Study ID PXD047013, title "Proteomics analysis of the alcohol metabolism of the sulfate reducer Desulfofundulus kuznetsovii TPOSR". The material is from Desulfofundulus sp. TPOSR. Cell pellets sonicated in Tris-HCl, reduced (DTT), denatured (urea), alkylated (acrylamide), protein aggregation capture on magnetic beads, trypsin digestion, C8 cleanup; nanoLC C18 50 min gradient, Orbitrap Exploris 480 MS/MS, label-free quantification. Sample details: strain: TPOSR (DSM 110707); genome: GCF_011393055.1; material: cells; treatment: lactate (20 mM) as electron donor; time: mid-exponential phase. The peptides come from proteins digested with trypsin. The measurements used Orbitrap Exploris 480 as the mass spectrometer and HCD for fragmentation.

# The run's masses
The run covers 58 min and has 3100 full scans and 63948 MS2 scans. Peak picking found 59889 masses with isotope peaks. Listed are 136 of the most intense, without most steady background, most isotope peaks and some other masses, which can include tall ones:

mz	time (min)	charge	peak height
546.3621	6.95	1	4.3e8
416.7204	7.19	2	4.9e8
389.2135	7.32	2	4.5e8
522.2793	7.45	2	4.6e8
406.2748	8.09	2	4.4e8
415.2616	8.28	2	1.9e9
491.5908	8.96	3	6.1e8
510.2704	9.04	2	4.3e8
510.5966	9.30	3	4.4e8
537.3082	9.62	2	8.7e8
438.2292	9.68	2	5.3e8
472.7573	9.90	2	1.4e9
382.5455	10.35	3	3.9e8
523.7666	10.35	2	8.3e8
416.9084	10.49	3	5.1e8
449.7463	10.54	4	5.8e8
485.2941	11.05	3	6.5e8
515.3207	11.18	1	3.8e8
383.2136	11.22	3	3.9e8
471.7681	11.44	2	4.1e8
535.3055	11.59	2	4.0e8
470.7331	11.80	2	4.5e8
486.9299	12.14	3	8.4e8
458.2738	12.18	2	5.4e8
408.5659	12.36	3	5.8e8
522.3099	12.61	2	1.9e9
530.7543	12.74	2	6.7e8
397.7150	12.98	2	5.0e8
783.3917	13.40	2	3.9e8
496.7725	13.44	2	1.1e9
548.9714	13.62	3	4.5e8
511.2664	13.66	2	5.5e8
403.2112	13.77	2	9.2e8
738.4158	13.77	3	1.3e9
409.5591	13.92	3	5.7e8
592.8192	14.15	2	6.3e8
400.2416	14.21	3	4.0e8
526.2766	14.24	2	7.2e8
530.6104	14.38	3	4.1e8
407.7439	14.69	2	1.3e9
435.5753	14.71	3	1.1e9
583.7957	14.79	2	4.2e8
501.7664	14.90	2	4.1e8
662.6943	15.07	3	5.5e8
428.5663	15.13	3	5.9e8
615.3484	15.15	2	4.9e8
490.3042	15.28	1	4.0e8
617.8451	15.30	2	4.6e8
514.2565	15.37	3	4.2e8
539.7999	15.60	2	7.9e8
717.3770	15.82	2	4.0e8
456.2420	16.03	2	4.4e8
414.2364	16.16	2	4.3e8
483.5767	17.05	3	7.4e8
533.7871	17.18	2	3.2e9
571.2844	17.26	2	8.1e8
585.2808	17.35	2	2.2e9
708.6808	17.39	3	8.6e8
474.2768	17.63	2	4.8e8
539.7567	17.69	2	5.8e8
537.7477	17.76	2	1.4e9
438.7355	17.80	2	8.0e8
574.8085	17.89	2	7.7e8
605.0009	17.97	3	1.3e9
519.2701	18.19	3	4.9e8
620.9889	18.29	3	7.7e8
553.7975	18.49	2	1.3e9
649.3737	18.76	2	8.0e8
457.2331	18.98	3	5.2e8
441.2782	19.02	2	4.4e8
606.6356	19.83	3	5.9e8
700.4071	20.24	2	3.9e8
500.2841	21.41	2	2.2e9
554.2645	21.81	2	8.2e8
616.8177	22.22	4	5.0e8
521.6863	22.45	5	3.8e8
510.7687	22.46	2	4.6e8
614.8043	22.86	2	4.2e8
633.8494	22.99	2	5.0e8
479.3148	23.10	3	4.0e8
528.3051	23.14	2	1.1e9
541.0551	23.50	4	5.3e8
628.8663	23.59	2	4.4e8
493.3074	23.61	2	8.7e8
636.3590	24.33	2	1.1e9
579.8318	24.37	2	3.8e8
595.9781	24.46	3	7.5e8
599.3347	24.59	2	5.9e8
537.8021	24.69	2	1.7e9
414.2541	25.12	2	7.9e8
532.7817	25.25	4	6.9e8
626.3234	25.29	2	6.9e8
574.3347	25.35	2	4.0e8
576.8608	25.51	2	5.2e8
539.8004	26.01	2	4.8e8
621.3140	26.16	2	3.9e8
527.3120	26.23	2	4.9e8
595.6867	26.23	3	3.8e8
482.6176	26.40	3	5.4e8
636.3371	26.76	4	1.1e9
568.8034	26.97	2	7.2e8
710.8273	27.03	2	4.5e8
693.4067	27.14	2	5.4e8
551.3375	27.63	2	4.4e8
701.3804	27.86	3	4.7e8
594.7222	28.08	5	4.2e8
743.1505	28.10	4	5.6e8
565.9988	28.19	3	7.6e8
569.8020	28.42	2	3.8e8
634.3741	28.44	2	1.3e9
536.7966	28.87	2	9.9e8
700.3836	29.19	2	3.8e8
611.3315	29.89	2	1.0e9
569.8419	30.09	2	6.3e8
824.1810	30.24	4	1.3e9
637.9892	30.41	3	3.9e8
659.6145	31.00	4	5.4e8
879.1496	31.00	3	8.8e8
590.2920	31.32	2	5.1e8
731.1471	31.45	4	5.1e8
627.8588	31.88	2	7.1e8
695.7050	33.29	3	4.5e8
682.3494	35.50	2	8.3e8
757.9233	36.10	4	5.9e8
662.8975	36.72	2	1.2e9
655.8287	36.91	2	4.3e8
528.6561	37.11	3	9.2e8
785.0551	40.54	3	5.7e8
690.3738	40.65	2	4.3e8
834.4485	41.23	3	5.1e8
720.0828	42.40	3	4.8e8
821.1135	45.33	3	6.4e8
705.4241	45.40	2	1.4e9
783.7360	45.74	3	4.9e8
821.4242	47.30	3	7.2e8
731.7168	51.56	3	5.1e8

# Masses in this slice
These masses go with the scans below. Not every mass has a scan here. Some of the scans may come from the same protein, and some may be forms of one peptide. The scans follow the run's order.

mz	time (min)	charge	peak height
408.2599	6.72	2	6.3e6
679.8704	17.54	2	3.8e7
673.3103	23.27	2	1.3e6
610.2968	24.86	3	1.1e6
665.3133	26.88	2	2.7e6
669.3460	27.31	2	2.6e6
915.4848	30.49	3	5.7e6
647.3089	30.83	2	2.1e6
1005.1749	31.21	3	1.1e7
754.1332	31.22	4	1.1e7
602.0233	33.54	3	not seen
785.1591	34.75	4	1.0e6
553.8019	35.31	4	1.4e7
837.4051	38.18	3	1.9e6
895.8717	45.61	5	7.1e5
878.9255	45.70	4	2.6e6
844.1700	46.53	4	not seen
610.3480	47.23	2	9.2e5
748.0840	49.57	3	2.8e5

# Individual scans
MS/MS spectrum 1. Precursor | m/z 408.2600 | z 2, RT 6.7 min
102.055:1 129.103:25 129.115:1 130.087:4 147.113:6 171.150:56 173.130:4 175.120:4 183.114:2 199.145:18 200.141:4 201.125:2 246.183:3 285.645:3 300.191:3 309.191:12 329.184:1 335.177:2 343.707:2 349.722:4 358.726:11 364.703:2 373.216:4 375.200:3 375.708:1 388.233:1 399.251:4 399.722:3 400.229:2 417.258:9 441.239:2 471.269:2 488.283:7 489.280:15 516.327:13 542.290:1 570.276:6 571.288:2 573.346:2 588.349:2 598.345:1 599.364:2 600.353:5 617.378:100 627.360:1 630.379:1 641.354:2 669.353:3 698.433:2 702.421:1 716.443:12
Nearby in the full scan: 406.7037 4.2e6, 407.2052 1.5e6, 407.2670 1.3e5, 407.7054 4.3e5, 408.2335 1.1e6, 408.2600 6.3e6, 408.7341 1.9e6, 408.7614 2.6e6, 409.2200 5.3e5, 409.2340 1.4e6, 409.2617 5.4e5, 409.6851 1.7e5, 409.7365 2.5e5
Marked peaks: 129.103 (y_1-18), 129.115 (Imm-R), 130.087 (y_1-17), 147.113 (y_1), 171.150 (a_2), 173.130 (int VT-28), 183.114 (int VT-18), 199.145 (b_2), 201.125 (int VT), 300.191 (b_3), 309.191 (y_5^2), 349.722 (y_6-18^2), 358.726 (y_6^2), 399.251 (precursor-18^2), 400.229 (y_3-17), 417.258 (y_3), 471.269 (int TVNR), 516.327 (y_4), 599.364 (y_5-18), 600.353 (y_5-17), 617.378 (y_5), 698.433 (y_6-18), 716.443 (y_6)
Shortlist:
1) VVTVNRK	99%
Protein: SsrA-binding protein (smpB, A0A1M6C5Y5, Desulfofundulus thermosubterraneus)

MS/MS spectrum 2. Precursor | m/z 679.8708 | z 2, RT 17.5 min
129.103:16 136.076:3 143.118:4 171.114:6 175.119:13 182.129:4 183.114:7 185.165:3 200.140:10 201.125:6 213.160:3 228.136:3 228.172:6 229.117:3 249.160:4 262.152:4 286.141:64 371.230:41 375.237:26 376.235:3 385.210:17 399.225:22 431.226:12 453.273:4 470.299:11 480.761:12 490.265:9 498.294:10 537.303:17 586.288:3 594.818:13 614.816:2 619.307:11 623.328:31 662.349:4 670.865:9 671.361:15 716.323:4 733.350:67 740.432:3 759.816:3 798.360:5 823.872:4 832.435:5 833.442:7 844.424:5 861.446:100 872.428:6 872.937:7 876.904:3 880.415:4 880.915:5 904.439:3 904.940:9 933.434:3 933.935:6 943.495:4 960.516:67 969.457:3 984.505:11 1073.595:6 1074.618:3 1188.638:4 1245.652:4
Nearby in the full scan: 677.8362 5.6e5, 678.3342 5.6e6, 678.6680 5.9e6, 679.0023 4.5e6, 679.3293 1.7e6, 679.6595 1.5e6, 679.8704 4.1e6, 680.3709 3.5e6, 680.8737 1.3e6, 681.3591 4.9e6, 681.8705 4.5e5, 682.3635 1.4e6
Marked peaks: 143.118 (a_2), 171.114 (b_2), 175.119 (y_1), 183.114 (int LS-18), 185.165 (int IV-28), 201.125 (int LS), 213.160 (int IV), 228.172 (int VK), 229.117 (int DI), 262.152 (y_2), 286.141 (b_3), 371.230 (a_4), 375.237 (y_3), 385.210 (int GDIV), 399.225 (b_4), 431.226 (y_7^2), 470.299 (a_5), 480.761 (y_8^2), 490.265 (y_4), 498.294 (b_5), 537.303 (y_9^2), 594.818 (y_10^2), 614.816 (y_11-17^2), 619.307 (y_5), 623.328 (y_11^2), 670.865 (precursor-18^2), 671.361 (precursor-17^2), 716.323 (y_6-17), 733.350 (y_6), 740.432 (b_7), 844.424 (y_7-17), 861.446 (y_7), 943.495 (y_8-17), 960.516 (y_8), 984.505 (b_9), 1073.595 (y_9), 1245.652 (y_11)
Shortlist:
1) LGDIVKNEDLSR	99%
Protein: ATP-dependent protease ATPase subunit HslU (hslU, A0A1M6EY39, Desulfofundulus thermosubterraneus)

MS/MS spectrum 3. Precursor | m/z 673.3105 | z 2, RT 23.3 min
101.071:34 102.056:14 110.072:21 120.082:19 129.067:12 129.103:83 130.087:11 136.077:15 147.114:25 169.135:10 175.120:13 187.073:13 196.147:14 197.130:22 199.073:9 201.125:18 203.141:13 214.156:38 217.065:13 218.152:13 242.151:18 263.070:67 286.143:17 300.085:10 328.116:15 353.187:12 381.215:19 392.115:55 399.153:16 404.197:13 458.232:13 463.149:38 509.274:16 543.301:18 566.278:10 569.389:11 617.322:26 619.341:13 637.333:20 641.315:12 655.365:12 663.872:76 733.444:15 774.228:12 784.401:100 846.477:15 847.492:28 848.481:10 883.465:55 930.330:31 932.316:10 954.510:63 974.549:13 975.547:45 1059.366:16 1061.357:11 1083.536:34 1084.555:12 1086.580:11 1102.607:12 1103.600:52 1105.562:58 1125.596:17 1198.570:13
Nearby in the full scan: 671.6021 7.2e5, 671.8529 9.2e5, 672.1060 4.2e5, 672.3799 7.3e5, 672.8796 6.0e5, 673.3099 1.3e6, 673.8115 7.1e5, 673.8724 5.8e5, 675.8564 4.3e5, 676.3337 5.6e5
Marked peaks: 101.071 (Imm-Q), 102.056 (Imm-E), 120.082 (Imm-F), 129.103 (y_1-18), 130.087 (y_1-17), 136.077 (Imm-Y), 147.114 (y_1), 199.073 (b_2-64), 201.125 (y_2-17), 218.152 (y_2), 263.070 (b_2), 328.116 (b_3-64), 381.215 (y_3), 392.115 (b_3), 399.153 (b_4-64), 404.197 (int FQQ), 463.149 (b_4), 509.274 (y_4), 637.333 (y_5), 641.315 (precursor-64^2), 784.401 (y_6), 883.465 (y_7), 954.510 (y_8), 1083.536 (y_9), 1198.570 (y_10)
Shortlist:
1) M[Oxidation]DEAVFQQYAK	99%
Protein: Polymerase beta nucleotidyltransferase domain-containing protein (SAMN02745219_00738, A0A1M6CSD9, Desulfofundulus thermosubterraneus)

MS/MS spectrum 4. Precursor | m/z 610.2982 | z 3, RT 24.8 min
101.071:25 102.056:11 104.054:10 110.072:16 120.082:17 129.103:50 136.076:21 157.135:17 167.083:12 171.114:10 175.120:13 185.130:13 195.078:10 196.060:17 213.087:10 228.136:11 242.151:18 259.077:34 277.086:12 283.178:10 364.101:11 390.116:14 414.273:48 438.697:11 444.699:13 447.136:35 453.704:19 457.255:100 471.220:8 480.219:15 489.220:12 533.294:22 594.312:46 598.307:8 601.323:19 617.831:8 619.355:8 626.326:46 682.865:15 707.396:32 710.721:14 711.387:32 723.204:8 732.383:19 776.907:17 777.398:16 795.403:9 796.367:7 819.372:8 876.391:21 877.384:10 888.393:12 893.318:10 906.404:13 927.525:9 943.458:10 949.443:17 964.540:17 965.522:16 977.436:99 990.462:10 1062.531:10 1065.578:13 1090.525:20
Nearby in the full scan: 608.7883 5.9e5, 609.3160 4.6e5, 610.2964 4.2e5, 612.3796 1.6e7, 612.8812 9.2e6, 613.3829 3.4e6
Marked peaks: 102.056 (a_1), 104.054 (Imm-M), 110.072 (Imm-H), 175.120 (y_1), 213.087 (b_2-64), 228.136 (int GLG), 259.077 (b_2-18), 277.086 (b_2), 390.116 (b_3-18), 447.136 (b_4-18), 457.255 (y_4), 533.294 (y_10^2), 594.312 (y_5), 626.326 (y_12^2), 682.865 (y_13^2), 707.396 (y_6), 711.387 (y_14^2), 776.907 (y_15^2), 819.372 (b_16-17^2), 964.540 (y_9), 1065.578 (y_10)
Shortlist:
1) EM[Oxidation]MGLGETGSILHPANR	99%
Protein: ATP synthase (SAMN02745219_02099, A0A1M6HU19, Desulfofundulus thermosubterraneus)

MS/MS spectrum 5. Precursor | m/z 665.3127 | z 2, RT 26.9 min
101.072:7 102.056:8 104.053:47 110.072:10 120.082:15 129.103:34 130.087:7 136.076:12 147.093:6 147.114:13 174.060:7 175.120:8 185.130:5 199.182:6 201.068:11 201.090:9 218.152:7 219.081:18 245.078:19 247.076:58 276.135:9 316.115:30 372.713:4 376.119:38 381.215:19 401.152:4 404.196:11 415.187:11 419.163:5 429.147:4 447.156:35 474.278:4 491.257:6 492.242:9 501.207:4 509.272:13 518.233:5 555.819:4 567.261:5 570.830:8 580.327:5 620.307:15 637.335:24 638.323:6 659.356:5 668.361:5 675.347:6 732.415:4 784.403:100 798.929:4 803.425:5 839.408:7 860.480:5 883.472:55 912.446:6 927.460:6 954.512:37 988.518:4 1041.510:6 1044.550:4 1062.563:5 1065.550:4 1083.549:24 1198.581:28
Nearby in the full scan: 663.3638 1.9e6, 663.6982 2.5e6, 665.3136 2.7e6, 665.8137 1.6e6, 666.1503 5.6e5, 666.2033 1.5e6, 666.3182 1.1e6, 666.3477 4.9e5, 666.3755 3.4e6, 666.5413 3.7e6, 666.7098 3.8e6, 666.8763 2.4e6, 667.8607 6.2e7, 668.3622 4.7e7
Against scan 3, the neutral mass is about 16.00 Da lighter. Shared peaks include scan 3's y_3, y_4, y_5, y_6, y_7, y_8, y_9 and y_10. Moved by the same mass: scan 3's b_2 to 247.076, b_3 to 376.119, b_4 to 447.156.
Marked peaks: 101.072 (Imm-Q), 102.056 (Imm-E), 104.053 (Imm-M), 120.082 (Imm-F), 129.103 (y_1-18), 130.087 (y_1-17), 136.076 (Imm-Y), 147.114 (y_1), 218.152 (y_2), 219.081 (a_2), 245.078 (int DE), 247.076 (b_2), 276.135 (int FQ), 316.115 (int DEA), 376.119 (b_3), 381.215 (y_3), 404.196 (int FQQ), 415.187 (int DEAV), 419.163 (a_4), 429.147 (b_4-18), 447.156 (b_4), 509.272 (y_4), 567.261 (int FQQY), 620.307 (y_5-17), 637.335 (y_5), 784.403 (y_6), 883.472 (y_7), 954.512 (y_8), 1065.550 (y_9-18), 1083.549 (y_9), 1198.581 (y_10)
Shortlist:
1) MDEAVFQQYAK	99%
Protein: Polymerase beta nucleotidyltransferase domain-containing protein (SAMN02745219_00738, A0A1M6CSD9, Desulfofundulus thermosubterraneus)

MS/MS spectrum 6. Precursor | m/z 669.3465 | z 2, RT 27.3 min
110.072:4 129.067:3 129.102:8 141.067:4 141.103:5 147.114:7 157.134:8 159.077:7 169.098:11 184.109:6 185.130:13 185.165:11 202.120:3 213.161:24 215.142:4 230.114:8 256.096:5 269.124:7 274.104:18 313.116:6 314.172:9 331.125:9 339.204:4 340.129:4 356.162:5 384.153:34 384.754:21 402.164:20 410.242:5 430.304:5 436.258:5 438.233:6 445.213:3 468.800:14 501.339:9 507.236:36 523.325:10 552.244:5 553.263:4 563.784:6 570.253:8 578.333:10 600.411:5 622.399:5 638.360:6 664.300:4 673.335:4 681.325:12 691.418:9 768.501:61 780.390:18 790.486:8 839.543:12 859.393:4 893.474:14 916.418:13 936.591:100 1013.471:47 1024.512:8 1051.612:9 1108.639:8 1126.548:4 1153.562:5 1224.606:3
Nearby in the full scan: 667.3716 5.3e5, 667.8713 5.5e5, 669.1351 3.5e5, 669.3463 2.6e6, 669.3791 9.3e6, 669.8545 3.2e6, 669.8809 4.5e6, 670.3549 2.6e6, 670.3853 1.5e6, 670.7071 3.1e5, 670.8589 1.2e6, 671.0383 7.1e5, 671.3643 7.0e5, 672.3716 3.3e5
Marked peaks: 129.102 (y_1-18), 147.114 (y_1), 157.134 (a_2), 185.130 (b_2), 314.172 (b_3), 438.233 (y_4), 445.213 (b_4), 553.263 (y_5), 664.300 (y_6-17), 681.325 (y_6), 780.390 (y_7), 893.474 (y_8), 1024.512 (y_9), 1153.562 (y_10), 1224.606 (y_11)
Shortlist:
1) LAEMLVQDYGAK	99%
Protein: Polymerase beta nucleotidyltransferase domain-containing protein (SAMN02745219_00738, A0A1M6CSD9, Desulfofundulus thermosubterraneus)

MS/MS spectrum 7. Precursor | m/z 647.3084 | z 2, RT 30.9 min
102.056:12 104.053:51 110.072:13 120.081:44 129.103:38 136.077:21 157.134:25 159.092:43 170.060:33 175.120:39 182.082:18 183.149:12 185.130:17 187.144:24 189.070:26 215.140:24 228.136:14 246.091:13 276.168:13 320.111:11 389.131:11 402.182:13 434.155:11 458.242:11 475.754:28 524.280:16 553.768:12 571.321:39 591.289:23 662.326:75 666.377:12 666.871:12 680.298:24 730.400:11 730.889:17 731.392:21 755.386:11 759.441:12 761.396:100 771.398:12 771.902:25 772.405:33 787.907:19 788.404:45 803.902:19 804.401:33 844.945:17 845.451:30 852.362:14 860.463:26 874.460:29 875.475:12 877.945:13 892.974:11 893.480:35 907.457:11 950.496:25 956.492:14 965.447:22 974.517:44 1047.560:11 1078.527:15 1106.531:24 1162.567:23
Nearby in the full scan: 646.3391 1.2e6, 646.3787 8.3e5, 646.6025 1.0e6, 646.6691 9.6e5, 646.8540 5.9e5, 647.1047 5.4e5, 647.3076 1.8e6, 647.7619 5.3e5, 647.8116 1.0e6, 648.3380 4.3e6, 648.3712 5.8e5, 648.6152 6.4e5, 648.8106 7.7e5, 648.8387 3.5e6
Marked peaks: 102.056 (Imm-E), 104.053 (Imm-M), 159.092 (Imm-W), 175.120 (y_1), 189.070 (b_2), 276.168 (y_2), 320.111 (b_3), 402.182 (int GMNV), 434.155 (b_4), 591.289 (y_4), 662.326 (y_5), 761.396 (y_6), 860.463 (y_7), 956.492 (y_8-18), 974.517 (y_8), 1162.567 (y_10)
Shortlist:
1) MGMNVVAWETR	99%
Protein: ATP synthase (SAMN02745219_02099, A0A1M6HU19, Desulfofundulus thermosubterraneus)

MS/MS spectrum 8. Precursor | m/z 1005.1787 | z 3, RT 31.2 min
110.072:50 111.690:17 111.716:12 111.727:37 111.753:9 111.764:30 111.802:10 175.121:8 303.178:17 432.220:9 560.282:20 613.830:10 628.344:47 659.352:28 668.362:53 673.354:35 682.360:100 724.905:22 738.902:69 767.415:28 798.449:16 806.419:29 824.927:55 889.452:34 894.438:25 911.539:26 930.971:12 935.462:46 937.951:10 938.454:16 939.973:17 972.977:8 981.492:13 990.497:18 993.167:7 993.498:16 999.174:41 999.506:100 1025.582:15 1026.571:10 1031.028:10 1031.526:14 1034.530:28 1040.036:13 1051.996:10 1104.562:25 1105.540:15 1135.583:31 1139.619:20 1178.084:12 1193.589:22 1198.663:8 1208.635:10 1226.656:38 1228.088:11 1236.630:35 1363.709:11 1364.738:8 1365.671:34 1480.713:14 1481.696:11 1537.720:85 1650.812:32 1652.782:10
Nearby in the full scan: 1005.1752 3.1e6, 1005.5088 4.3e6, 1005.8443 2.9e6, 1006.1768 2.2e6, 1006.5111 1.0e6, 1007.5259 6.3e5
Marked peaks: 110.072 (Imm-H), 175.121 (y_1), 303.178 (y_3), 432.220 (y_4), 560.282 (y_5), 613.830 (b_12^2), 628.344 (b_6), 659.352 (y_6), 673.354 (b_13-18^2), 682.360 (b_13^2), 738.902 (b_14^2), 767.415 (b_15^2), 798.449 (b_8), 806.419 (y_7), 824.927 (b_16^2), 889.452 (b_17^2), 894.438 (y_16^2), 911.539 (b_9), 930.971 (b_18-18^2), 935.462 (y_8), 937.951 (y_17^2), 938.454 (y_17^2 isotope), 939.973 (b_18^2), 981.492 (b_19-18^2), 990.497 (b_19^2), 999.174 (precursor-18^3), 999.506 (precursor-17^3), 1025.582 (b_10), 1031.028 (b_20-18^2), 1031.526 (b_20-17^2), 1034.530 (y_9), 1040.036 (b_20^2), 1051.996 (y_19^2), 1104.562 (b_21^2), 1135.583 (y_10), 1139.619 (b_11), 1178.084 (b_22^2), 1193.589 (y_22^2), 1198.663 (a_12), 1208.635 (b_12-18), 1226.656 (b_12), 1236.630 (y_11), 1363.709 (b_13), 1365.671 (y_12), 1480.713 (y_13), 1537.720 (y_14), 1650.812 (y_15)
Shortlist:
1) SLGRVDGLINNSHLGDETTVEFVQEGAR	99%
Protein: ATP synthase (SAMN02745219_02099, A0A1M6HU19, Desulfofundulus thermosubterraneus)

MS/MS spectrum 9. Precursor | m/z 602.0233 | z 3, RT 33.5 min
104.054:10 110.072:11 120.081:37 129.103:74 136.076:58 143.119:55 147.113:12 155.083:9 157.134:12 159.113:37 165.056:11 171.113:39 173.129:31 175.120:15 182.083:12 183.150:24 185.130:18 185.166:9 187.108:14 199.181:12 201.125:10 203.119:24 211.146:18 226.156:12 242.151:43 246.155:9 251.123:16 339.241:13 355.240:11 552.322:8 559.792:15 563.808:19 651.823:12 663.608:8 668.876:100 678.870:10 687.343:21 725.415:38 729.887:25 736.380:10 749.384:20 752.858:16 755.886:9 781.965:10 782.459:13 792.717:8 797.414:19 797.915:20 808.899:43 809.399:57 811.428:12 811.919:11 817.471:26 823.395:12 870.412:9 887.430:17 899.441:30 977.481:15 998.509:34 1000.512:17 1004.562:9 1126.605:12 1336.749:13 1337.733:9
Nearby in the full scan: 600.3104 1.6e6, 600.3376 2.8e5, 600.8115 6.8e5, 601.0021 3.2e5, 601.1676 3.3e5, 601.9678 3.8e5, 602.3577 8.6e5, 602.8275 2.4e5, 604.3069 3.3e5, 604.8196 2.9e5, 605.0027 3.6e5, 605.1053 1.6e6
Marked peaks: 120.081 (Imm-F), 129.103 (y_1-18), 136.076 (Imm-Y), 143.119 (a_2), 147.113 (y_1), 157.134 (int LA-28), 171.113 (b_2), 183.150 (int IP-28), 185.130 (int LA), 187.108 (y_2-17), 211.146 (int IP), 242.151 (b_3), 339.241 (int PLK), 355.240 (b_4), 563.808 (y_9^2), 668.876 (y_11^2), 725.415 (y_12^2), 736.380 (y_6), 781.965 (y_13^2), 817.471 (y_14^2), 899.441 (y_7), 998.509 (y_8), 1126.605 (y_9), 1336.749 (y_11)
Shortlist:
1) GLALIPLKVYFNDRGK	99%
Protein: SsrA-binding protein (smpB, A0A1M6C5Y5, Desulfofundulus thermosubterraneus)

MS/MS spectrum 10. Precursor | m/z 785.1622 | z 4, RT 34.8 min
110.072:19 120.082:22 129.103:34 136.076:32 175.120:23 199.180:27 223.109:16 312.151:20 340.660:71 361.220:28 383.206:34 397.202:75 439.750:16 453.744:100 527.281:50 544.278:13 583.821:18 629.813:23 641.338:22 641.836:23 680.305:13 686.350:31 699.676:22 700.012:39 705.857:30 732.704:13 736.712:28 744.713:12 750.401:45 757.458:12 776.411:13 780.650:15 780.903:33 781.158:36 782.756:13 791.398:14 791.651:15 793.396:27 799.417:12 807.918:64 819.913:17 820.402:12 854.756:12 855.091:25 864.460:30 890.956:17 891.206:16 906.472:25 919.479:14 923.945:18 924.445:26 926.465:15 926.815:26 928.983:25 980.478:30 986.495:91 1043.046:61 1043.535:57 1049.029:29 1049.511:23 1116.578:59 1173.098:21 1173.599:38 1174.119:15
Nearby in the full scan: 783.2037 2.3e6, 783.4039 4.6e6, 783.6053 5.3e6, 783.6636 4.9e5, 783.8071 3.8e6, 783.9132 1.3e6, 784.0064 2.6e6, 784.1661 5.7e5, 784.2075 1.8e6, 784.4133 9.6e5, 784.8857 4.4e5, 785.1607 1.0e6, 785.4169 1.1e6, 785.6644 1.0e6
Marked peaks: 110.072 (Imm-H), 120.082 (Imm-F), 175.120 (y_1), 312.151 (b_5^2), 340.660 (b_6^2), 361.220 (y_3), 397.202 (b_7^2), 453.744 (b_8^2), 527.281 (b_9^2), 583.821 (b_10^2), 629.813 (y_13^2), 641.338 (b_11^2), 641.836 (b_11^2 isotope), 680.305 (b_6), 686.350 (y_14^2), 705.857 (b_12^2), 744.713 (y_21^3), 750.401 (y_15^2), 780.650 (precursor-18^4), 780.903 (precursor-17^4), 781.158 (precursor-17^4 isotope), 793.396 (b_7), 807.918 (y_16^2), 819.913 (b_14^2), 864.460 (y_17^2), 906.472 (b_8), 926.465 (b_26^3), 928.983 (y_18^2), 986.495 (y_19^2), 1043.046 (y_20^2), 1116.578 (y_21^2), 1173.098 (y_22^2), 1173.599 (y_22^2 isotope)
Shortlist:
1) RAEEHGIIFLDEIDKIASREGGAGPDVSR	99%
Protein: ATP-dependent protease ATPase subunit HslU (hslU, A0A1M6EY39, Desulfofundulus thermosubterraneus)

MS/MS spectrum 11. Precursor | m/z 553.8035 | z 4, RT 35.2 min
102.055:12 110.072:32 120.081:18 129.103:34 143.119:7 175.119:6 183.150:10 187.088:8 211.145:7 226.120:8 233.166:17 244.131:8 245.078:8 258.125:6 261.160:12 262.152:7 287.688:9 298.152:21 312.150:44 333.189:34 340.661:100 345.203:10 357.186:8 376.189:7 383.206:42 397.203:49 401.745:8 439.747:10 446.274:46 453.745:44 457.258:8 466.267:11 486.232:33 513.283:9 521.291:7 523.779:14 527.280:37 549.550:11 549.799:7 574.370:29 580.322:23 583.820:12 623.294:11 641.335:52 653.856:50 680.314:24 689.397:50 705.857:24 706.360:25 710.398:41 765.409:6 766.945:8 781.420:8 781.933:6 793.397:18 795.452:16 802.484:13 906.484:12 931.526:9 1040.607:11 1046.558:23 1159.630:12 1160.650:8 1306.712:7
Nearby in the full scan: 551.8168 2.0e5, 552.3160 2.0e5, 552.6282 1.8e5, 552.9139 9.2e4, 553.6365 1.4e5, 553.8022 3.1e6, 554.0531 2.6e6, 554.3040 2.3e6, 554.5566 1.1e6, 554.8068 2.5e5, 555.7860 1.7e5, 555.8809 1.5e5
Compared with scan 10, this peptide measures about 925.43 Da lighter. Shared peaks include scan 10's b_7^2, b_8, b_8^2, b_9^2, b_10^2, b_11^2, b_12^2 and y_1. Moved by the same mass, divided by the ion's charge: that scan's y_15^2 to 287.688 (y_5^2 here), y_16^2 to 345.203 (y_6^2 here), y_17^2 to 401.745 (y_7^2 here), y_18^2 to 466.267 (y_8^2 here), y_19^2 to 523.779 (y_9^2 here).
Marked peaks: 102.055 (Imm-E), 110.072 (Imm-H), 120.081 (Imm-F), 175.119 (y_1), 233.166 (int IF-28), 244.131 (int DK), 245.078 (int DE), 261.160 (int IF), 262.152 (y_2), 287.688 (y_5^2), 312.150 (b_5^2), 333.189 (y_3), 340.661 (b_6^2), 345.203 (y_6^2), 357.186 (b_3), 376.189 (int FLD), 397.203 (b_7^2), 401.745 (y_7^2), 446.274 (y_4), 453.745 (b_8^2), 457.258 (y_8-18^2), 466.267 (y_8^2), 486.232 (b_4), 523.779 (y_9^2), 527.280 (b_9^2), 549.550 (precursor-17^4), 549.799 (precursor-17^4 isotope), 574.370 (y_5), 580.322 (y_10^2), 583.820 (b_10^2), 623.294 (b_5), 641.335 (b_11^2), 653.856 (y_11^2), 680.314 (b_6), 689.397 (y_6), 705.857 (b_12^2), 706.360 (b_12^2 isotope), 710.398 (y_12^2), 765.409 (a_7), 766.945 (y_13^2), 793.397 (b_7), 795.452 (y_14^2), 802.484 (y_7), 906.484 (b_8), 931.526 (y_8), 1046.558 (y_9), 1159.630 (y_10), 1306.712 (y_11)
Shortlist:
1) RAEEHGIIFLDEIDKIASR	99%
Protein: ATP-dependent protease ATPase subunit HslU (hslU, A0A1M6EY39, Desulfofundulus thermosubterraneus)

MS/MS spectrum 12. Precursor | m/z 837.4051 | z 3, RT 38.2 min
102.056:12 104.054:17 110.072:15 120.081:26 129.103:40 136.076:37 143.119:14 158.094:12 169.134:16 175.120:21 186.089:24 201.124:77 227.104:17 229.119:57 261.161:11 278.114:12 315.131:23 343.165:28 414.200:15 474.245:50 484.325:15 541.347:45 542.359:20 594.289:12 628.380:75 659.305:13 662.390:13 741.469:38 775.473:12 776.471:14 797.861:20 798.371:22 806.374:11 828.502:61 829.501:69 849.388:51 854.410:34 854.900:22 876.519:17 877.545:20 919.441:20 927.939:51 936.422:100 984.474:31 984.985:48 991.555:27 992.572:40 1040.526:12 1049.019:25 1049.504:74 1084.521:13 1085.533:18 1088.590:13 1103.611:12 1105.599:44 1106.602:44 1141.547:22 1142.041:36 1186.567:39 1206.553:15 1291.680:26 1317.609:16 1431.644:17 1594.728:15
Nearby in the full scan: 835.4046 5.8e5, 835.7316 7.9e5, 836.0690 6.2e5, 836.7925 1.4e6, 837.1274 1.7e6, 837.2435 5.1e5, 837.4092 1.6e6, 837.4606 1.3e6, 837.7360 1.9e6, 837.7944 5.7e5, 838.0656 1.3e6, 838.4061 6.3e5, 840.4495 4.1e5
Marked peaks: 102.056 (Imm-E), 104.054 (Imm-M), 110.072 (Imm-H), 120.081 (Imm-F), 136.076 (Imm-Y), 158.094 (y_1-17), 175.120 (y_1), 186.089 (int NA), 201.124 (a_2), 229.119 (b_2), 261.161 (int LF), 278.114 (int YN), 315.131 (int ENA), 343.165 (b_3), 414.200 (b_4), 474.245 (y_4), 659.305 (y_11^2), 797.861 (y_13^2), 849.388 (y_7), 854.410 (y_14^2), 927.939 (y_15^2), 936.422 (y_8), 984.474 (y_16^2), 1049.504 (y_9), 1084.521 (y_18^2), 1141.547 (y_19^2), 1142.041 (y_19^2 isotope), 1186.567 (y_10), 1317.609 (y_11), 1431.644 (y_12), 1594.728 (y_13)
Shortlist:
1) VENAELFLYNMHISPYDQGNR	99%
Protein: SsrA-binding protein (smpB, A0A1M6C5Y5, Desulfofundulus thermosubterraneus)
Further peaks fit a co-eluting peptide: TKYVGIITPEMGINYSLSGPVLR, charge 3, m/z 836.80; its peaks: 484.325 (y_4), 541.347 (y_5), 628.380 (y_6), 662.390 (b_6), 741.469 (y_7), 775.473 (b_7), 828.502 (y_8), 876.519 (b_8), 991.555 (y_9), 1105.599 (y_10)

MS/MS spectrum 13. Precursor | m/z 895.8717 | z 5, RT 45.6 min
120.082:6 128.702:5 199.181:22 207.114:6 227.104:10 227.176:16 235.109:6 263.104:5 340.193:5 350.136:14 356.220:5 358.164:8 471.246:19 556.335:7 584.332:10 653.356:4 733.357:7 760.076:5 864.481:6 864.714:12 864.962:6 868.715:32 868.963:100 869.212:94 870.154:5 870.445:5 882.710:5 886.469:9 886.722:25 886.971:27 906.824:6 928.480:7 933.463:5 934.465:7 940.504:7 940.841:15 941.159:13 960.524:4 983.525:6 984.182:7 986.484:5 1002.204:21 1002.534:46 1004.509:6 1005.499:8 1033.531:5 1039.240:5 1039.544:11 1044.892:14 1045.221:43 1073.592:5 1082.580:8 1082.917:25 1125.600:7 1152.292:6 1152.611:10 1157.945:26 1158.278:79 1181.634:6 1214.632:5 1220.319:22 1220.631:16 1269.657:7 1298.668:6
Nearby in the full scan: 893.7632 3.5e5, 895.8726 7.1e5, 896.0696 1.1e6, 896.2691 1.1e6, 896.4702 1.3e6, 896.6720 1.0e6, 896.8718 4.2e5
Relative to scan 2, this peptide measures about 3116.60 Da heavier. The peaks in common include scan 2's y_6, y_8 and y_9.
Marked peaks: 120.082 (Imm-F), 199.181 (a_2), 227.176 (b_2), 350.136 (int SFD), 356.220 (b_3), 358.164 (int LED), 471.246 (b_4), 556.335 (a_5), 584.332 (b_5), 653.356 (b_6-18), 733.357 (y_6), 906.824 (y_23^3), 933.463 (b_8), 940.504 (y_24^3), 940.841 (y_24^3 isotope), 960.524 (y_8), 986.484 (b_9-18), 1002.204 (y_26^3), 1002.534 (y_26^3 isotope), 1004.509 (b_9), 1044.892 (y_27^3), 1045.221 (y_27^3 isotope), 1073.592 (y_9), 1082.580 (y_28^3), 1082.917 (y_28^3 isotope), 1125.600 (y_29^3), 1157.945 (y_30^3), 1158.278 (y_30^3 isotope), 1181.634 (y_31^3)
Shortlist:
1) LLEDLSFDAPELQGQTITIDRDYVQQKLGDIVKNEDLSR	90%
Protein: ATP-dependent protease ATPase subunit HslU (hslU, A0A1M6EY39, Desulfofundulus thermosubterraneus)

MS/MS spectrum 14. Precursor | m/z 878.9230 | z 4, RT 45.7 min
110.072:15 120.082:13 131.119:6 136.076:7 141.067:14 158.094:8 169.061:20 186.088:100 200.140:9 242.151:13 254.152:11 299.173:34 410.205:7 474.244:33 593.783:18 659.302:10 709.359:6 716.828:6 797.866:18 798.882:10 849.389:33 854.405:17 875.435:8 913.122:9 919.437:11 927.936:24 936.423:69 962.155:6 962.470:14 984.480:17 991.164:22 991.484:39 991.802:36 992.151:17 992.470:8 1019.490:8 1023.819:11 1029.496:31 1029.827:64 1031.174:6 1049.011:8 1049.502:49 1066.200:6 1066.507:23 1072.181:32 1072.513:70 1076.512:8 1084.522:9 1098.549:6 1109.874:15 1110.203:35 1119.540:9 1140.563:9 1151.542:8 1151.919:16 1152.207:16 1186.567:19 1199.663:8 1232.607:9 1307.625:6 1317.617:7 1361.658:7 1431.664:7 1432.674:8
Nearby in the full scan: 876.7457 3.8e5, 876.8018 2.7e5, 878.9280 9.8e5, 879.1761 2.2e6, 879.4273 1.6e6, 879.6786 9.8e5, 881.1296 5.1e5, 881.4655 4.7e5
Relative to scan 12, the neutral mass is about 1002.47 Da heavier. The peaks in common include scan 12's y_11, y_11^2, y_12, y_13^2, y_14^2, y_15^2, y_16^2 and y_18^2.
Marked peaks: 110.072 (Imm-H), 120.082 (Imm-F), 136.076 (Imm-Y), 158.094 (a_2), 169.061 (b_2-17), 186.088 (b_2), 242.151 (int LQ), 299.173 (b_3), 410.205 (b_4-17), 474.244 (y_4), 593.783 (y_10^2), 659.302 (y_11^2), 797.866 (y_13^2), 849.389 (y_7), 854.405 (y_14^2), 913.122 (y_23^3), 919.437 (y_15-17^2), 927.936 (y_15^2), 936.423 (y_8), 962.155 (y_24^3), 984.480 (y_16^2), 991.164 (y_25^3), 1029.496 (y_26^3), 1029.827 (y_26^3 isotope), 1049.011 (y_17^2), 1049.502 (y_9), 1072.181 (y_27^3), 1072.513 (y_27^3 isotope), 1084.522 (y_18^2), 1098.549 (b_19^2), 1109.874 (y_28^3), 1110.203 (y_28^3 isotope), 1186.567 (y_10), 1232.607 (b_21^2), 1317.617 (y_11), 1431.664 (y_12), 1432.674 (y_12 isotope)
Shortlist:
1) ANLQDSFARVENAELFLYNMHISPYDQGNR	99%
Protein: SsrA-binding protein (smpB, A0A1M6C5Y5, Desulfofundulus thermosubterraneus)

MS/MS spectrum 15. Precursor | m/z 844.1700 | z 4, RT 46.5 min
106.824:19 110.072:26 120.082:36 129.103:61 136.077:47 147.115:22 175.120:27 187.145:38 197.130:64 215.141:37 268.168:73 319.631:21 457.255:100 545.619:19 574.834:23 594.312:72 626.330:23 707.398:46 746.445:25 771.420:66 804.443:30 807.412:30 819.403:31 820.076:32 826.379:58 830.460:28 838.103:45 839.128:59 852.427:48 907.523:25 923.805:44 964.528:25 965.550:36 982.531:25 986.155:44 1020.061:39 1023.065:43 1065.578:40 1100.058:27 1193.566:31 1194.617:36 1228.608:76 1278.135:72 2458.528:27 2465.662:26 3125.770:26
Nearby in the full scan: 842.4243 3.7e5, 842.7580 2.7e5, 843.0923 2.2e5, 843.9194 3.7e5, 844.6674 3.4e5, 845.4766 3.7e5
Marked peaks: 110.072 (Imm-H), 175.120 (y_1), 187.145 (a_2), 197.130 (b_2-18), 215.141 (b_2), 268.168 (b_3-18), 457.255 (y_4), 594.312 (y_5), 626.330 (y_12^2), 707.398 (y_6), 819.403 (y_22^3), 852.427 (y_23^3), 907.523 (y_8), 964.528 (y_9), 986.155 (y_27^3), 1065.578 (y_10), 1100.058 (y_20^2), 1194.617 (y_11), 1228.608 (y_22^2), 1278.135 (y_23^2)
Shortlist:
1) LTAMGMNVVAWETREMMGLGETGSILHPANR as its M+1 isotope	90%
Protein: ATP synthase (SAMN02745219_02099, A0A1M6HU19, Desulfofundulus thermosubterraneus)

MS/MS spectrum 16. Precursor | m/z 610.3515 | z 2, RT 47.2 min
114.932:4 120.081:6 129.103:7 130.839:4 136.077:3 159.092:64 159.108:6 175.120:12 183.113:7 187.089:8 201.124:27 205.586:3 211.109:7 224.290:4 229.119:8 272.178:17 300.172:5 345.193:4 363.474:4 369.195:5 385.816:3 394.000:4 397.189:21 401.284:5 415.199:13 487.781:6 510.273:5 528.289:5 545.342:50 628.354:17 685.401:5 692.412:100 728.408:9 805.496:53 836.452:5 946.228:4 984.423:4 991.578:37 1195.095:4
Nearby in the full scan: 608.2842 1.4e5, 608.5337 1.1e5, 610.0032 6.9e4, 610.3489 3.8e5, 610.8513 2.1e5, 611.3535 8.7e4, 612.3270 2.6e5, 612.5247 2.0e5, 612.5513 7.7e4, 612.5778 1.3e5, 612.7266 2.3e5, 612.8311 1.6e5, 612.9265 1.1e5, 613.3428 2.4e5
Marked peaks: 120.081 (Imm-F), 159.092 (Imm-W), 175.120 (y_1), 201.124 (a_2), 211.109 (b_2-18), 229.119 (b_2), 272.178 (int WL-28), 300.172 (int WL), 397.189 (b_3-18), 401.284 (y_3), 415.199 (b_3), 487.781 (y_8-17^2), 510.273 (b_4-18), 528.289 (b_4), 545.342 (y_5), 692.412 (y_6), 805.496 (y_7), 991.578 (y_8)
Shortlist:
1) EVWLFGSLIR	90%
Protein: Polymerase beta nucleotidyltransferase domain-containing protein (SAMN02745219_00738, A0A1M6CSD9, Desulfofundulus thermosubterraneus)

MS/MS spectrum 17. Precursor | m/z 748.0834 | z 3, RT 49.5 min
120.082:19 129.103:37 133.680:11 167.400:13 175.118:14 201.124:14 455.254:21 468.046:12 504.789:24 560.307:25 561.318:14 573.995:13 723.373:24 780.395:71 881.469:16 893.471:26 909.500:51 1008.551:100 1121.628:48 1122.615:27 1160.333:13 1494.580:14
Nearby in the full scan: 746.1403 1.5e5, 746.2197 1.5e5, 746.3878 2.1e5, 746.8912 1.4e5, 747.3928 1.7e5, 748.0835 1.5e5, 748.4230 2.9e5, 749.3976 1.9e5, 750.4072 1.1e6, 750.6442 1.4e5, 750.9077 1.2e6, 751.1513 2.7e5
Marked peaks: 129.103 (y_1-18), 201.124 (y_2-17), 455.254 (b_8^2), 504.789 (b_9^2), 560.307 (y_6), 723.373 (y_7), 780.395 (y_8), 893.471 (y_9), 909.500 (b_8), 1121.628 (precursor^2)
Shortlist:
1) WALRLPGDVILDIGYGVEGAK	90%
Protein: ATP synthase (SAMN02745219_02099, A0A1M6HU19, Desulfofundulus thermosubterraneus)

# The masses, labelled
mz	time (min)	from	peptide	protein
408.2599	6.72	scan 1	VVTVNRK	smpB
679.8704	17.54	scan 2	LGDIVKNEDLSR	hslU
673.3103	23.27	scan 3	M[Oxidation]DEAVFQQYAK	Polymerase beta nucleotidyltransferase domain-containing protein (A0A1M6CSD9)
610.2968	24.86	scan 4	EM[Oxidation]MGLGETGSILHPANR	ATP synthase (A0A1M6HU19)
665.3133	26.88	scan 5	MDEAVFQQYAK	Polymerase beta nucleotidyltransferase domain-containing protein (A0A1M6CSD9)
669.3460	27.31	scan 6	LAEMLVQDYGAK	Polymerase beta nucleotidyltransferase domain-containing protein (A0A1M6CSD9)
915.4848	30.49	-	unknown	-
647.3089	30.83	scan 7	MGMNVVAWETR	ATP synthase (A0A1M6HU19)
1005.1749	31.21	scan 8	SLGRVDGLINNSHLGDETTVEFVQEGAR	ATP synthase (A0A1M6HU19)
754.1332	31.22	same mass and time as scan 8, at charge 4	SLGRVDGLINNSHLGDETTVEFVQEGAR	ATP synthase (A0A1M6HU19)
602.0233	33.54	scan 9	GLALIPLKVYFNDRGK	smpB
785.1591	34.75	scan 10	RAEEHGIIFLDEIDKIASREGGAGPDVSR	hslU
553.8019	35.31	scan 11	RAEEHGIIFLDEIDKIASR	hslU
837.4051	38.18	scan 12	VENAELFLYNMHISPYDQGNR	smpB
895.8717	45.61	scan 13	LLEDLSFDAPELQGQTITIDRDYVQQKLGDIVKNEDLSR	hslU
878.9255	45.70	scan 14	ANLQDSFARVENAELFLYNMHISPYDQGNR	smpB
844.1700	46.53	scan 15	LTAMGMNVVAWETREMMGLGETGSILHPANR as its M+1 isotope	ATP synthase (A0A1M6HU19)
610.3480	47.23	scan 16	EVWLFGSLIR	Polymerase beta nucleotidyltransferase domain-containing protein (A0A1M6CSD9)
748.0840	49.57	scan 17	WALRLPGDVILDIGYGVEGAK	ATP synthase (A0A1M6HU19)

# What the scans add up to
- Scans 1, 9, 12 and 14: 4 peptides of SsrA-binding protein (smpB, A0A1M6C5Y5, Desulfofundulus thermosubterraneus). These scans cover residues 5-11, 41-70 and 99-114 of its 151 residues.
- Scans 2, 10, 11 and 13: 4 peptides of ATP-dependent protease ATPase subunit HslU (hslU, A0A1M6EY39, Desulfofundulus thermosubterraneus). These scans cover residues 272-300 and 428-466 of its 469 residues.
- Scans 3, 5, 6 and 16: 3 peptides of Polymerase beta nucleotidyltransferase domain-containing protein (SAMN02745219_00738, A0A1M6CSD9, Desulfofundulus thermosubterraneus). These scans cover residues 7-17 and 44-65 of its 147 residues.
- Scans 4, 7, 8, 15 and 17: 5 peptides of ATP synthase (SAMN02745219_02099, A0A1M6HU19, Desulfofundulus thermosubterraneus). These scans cover residues 62-113 and 152-179 of its 227 residues.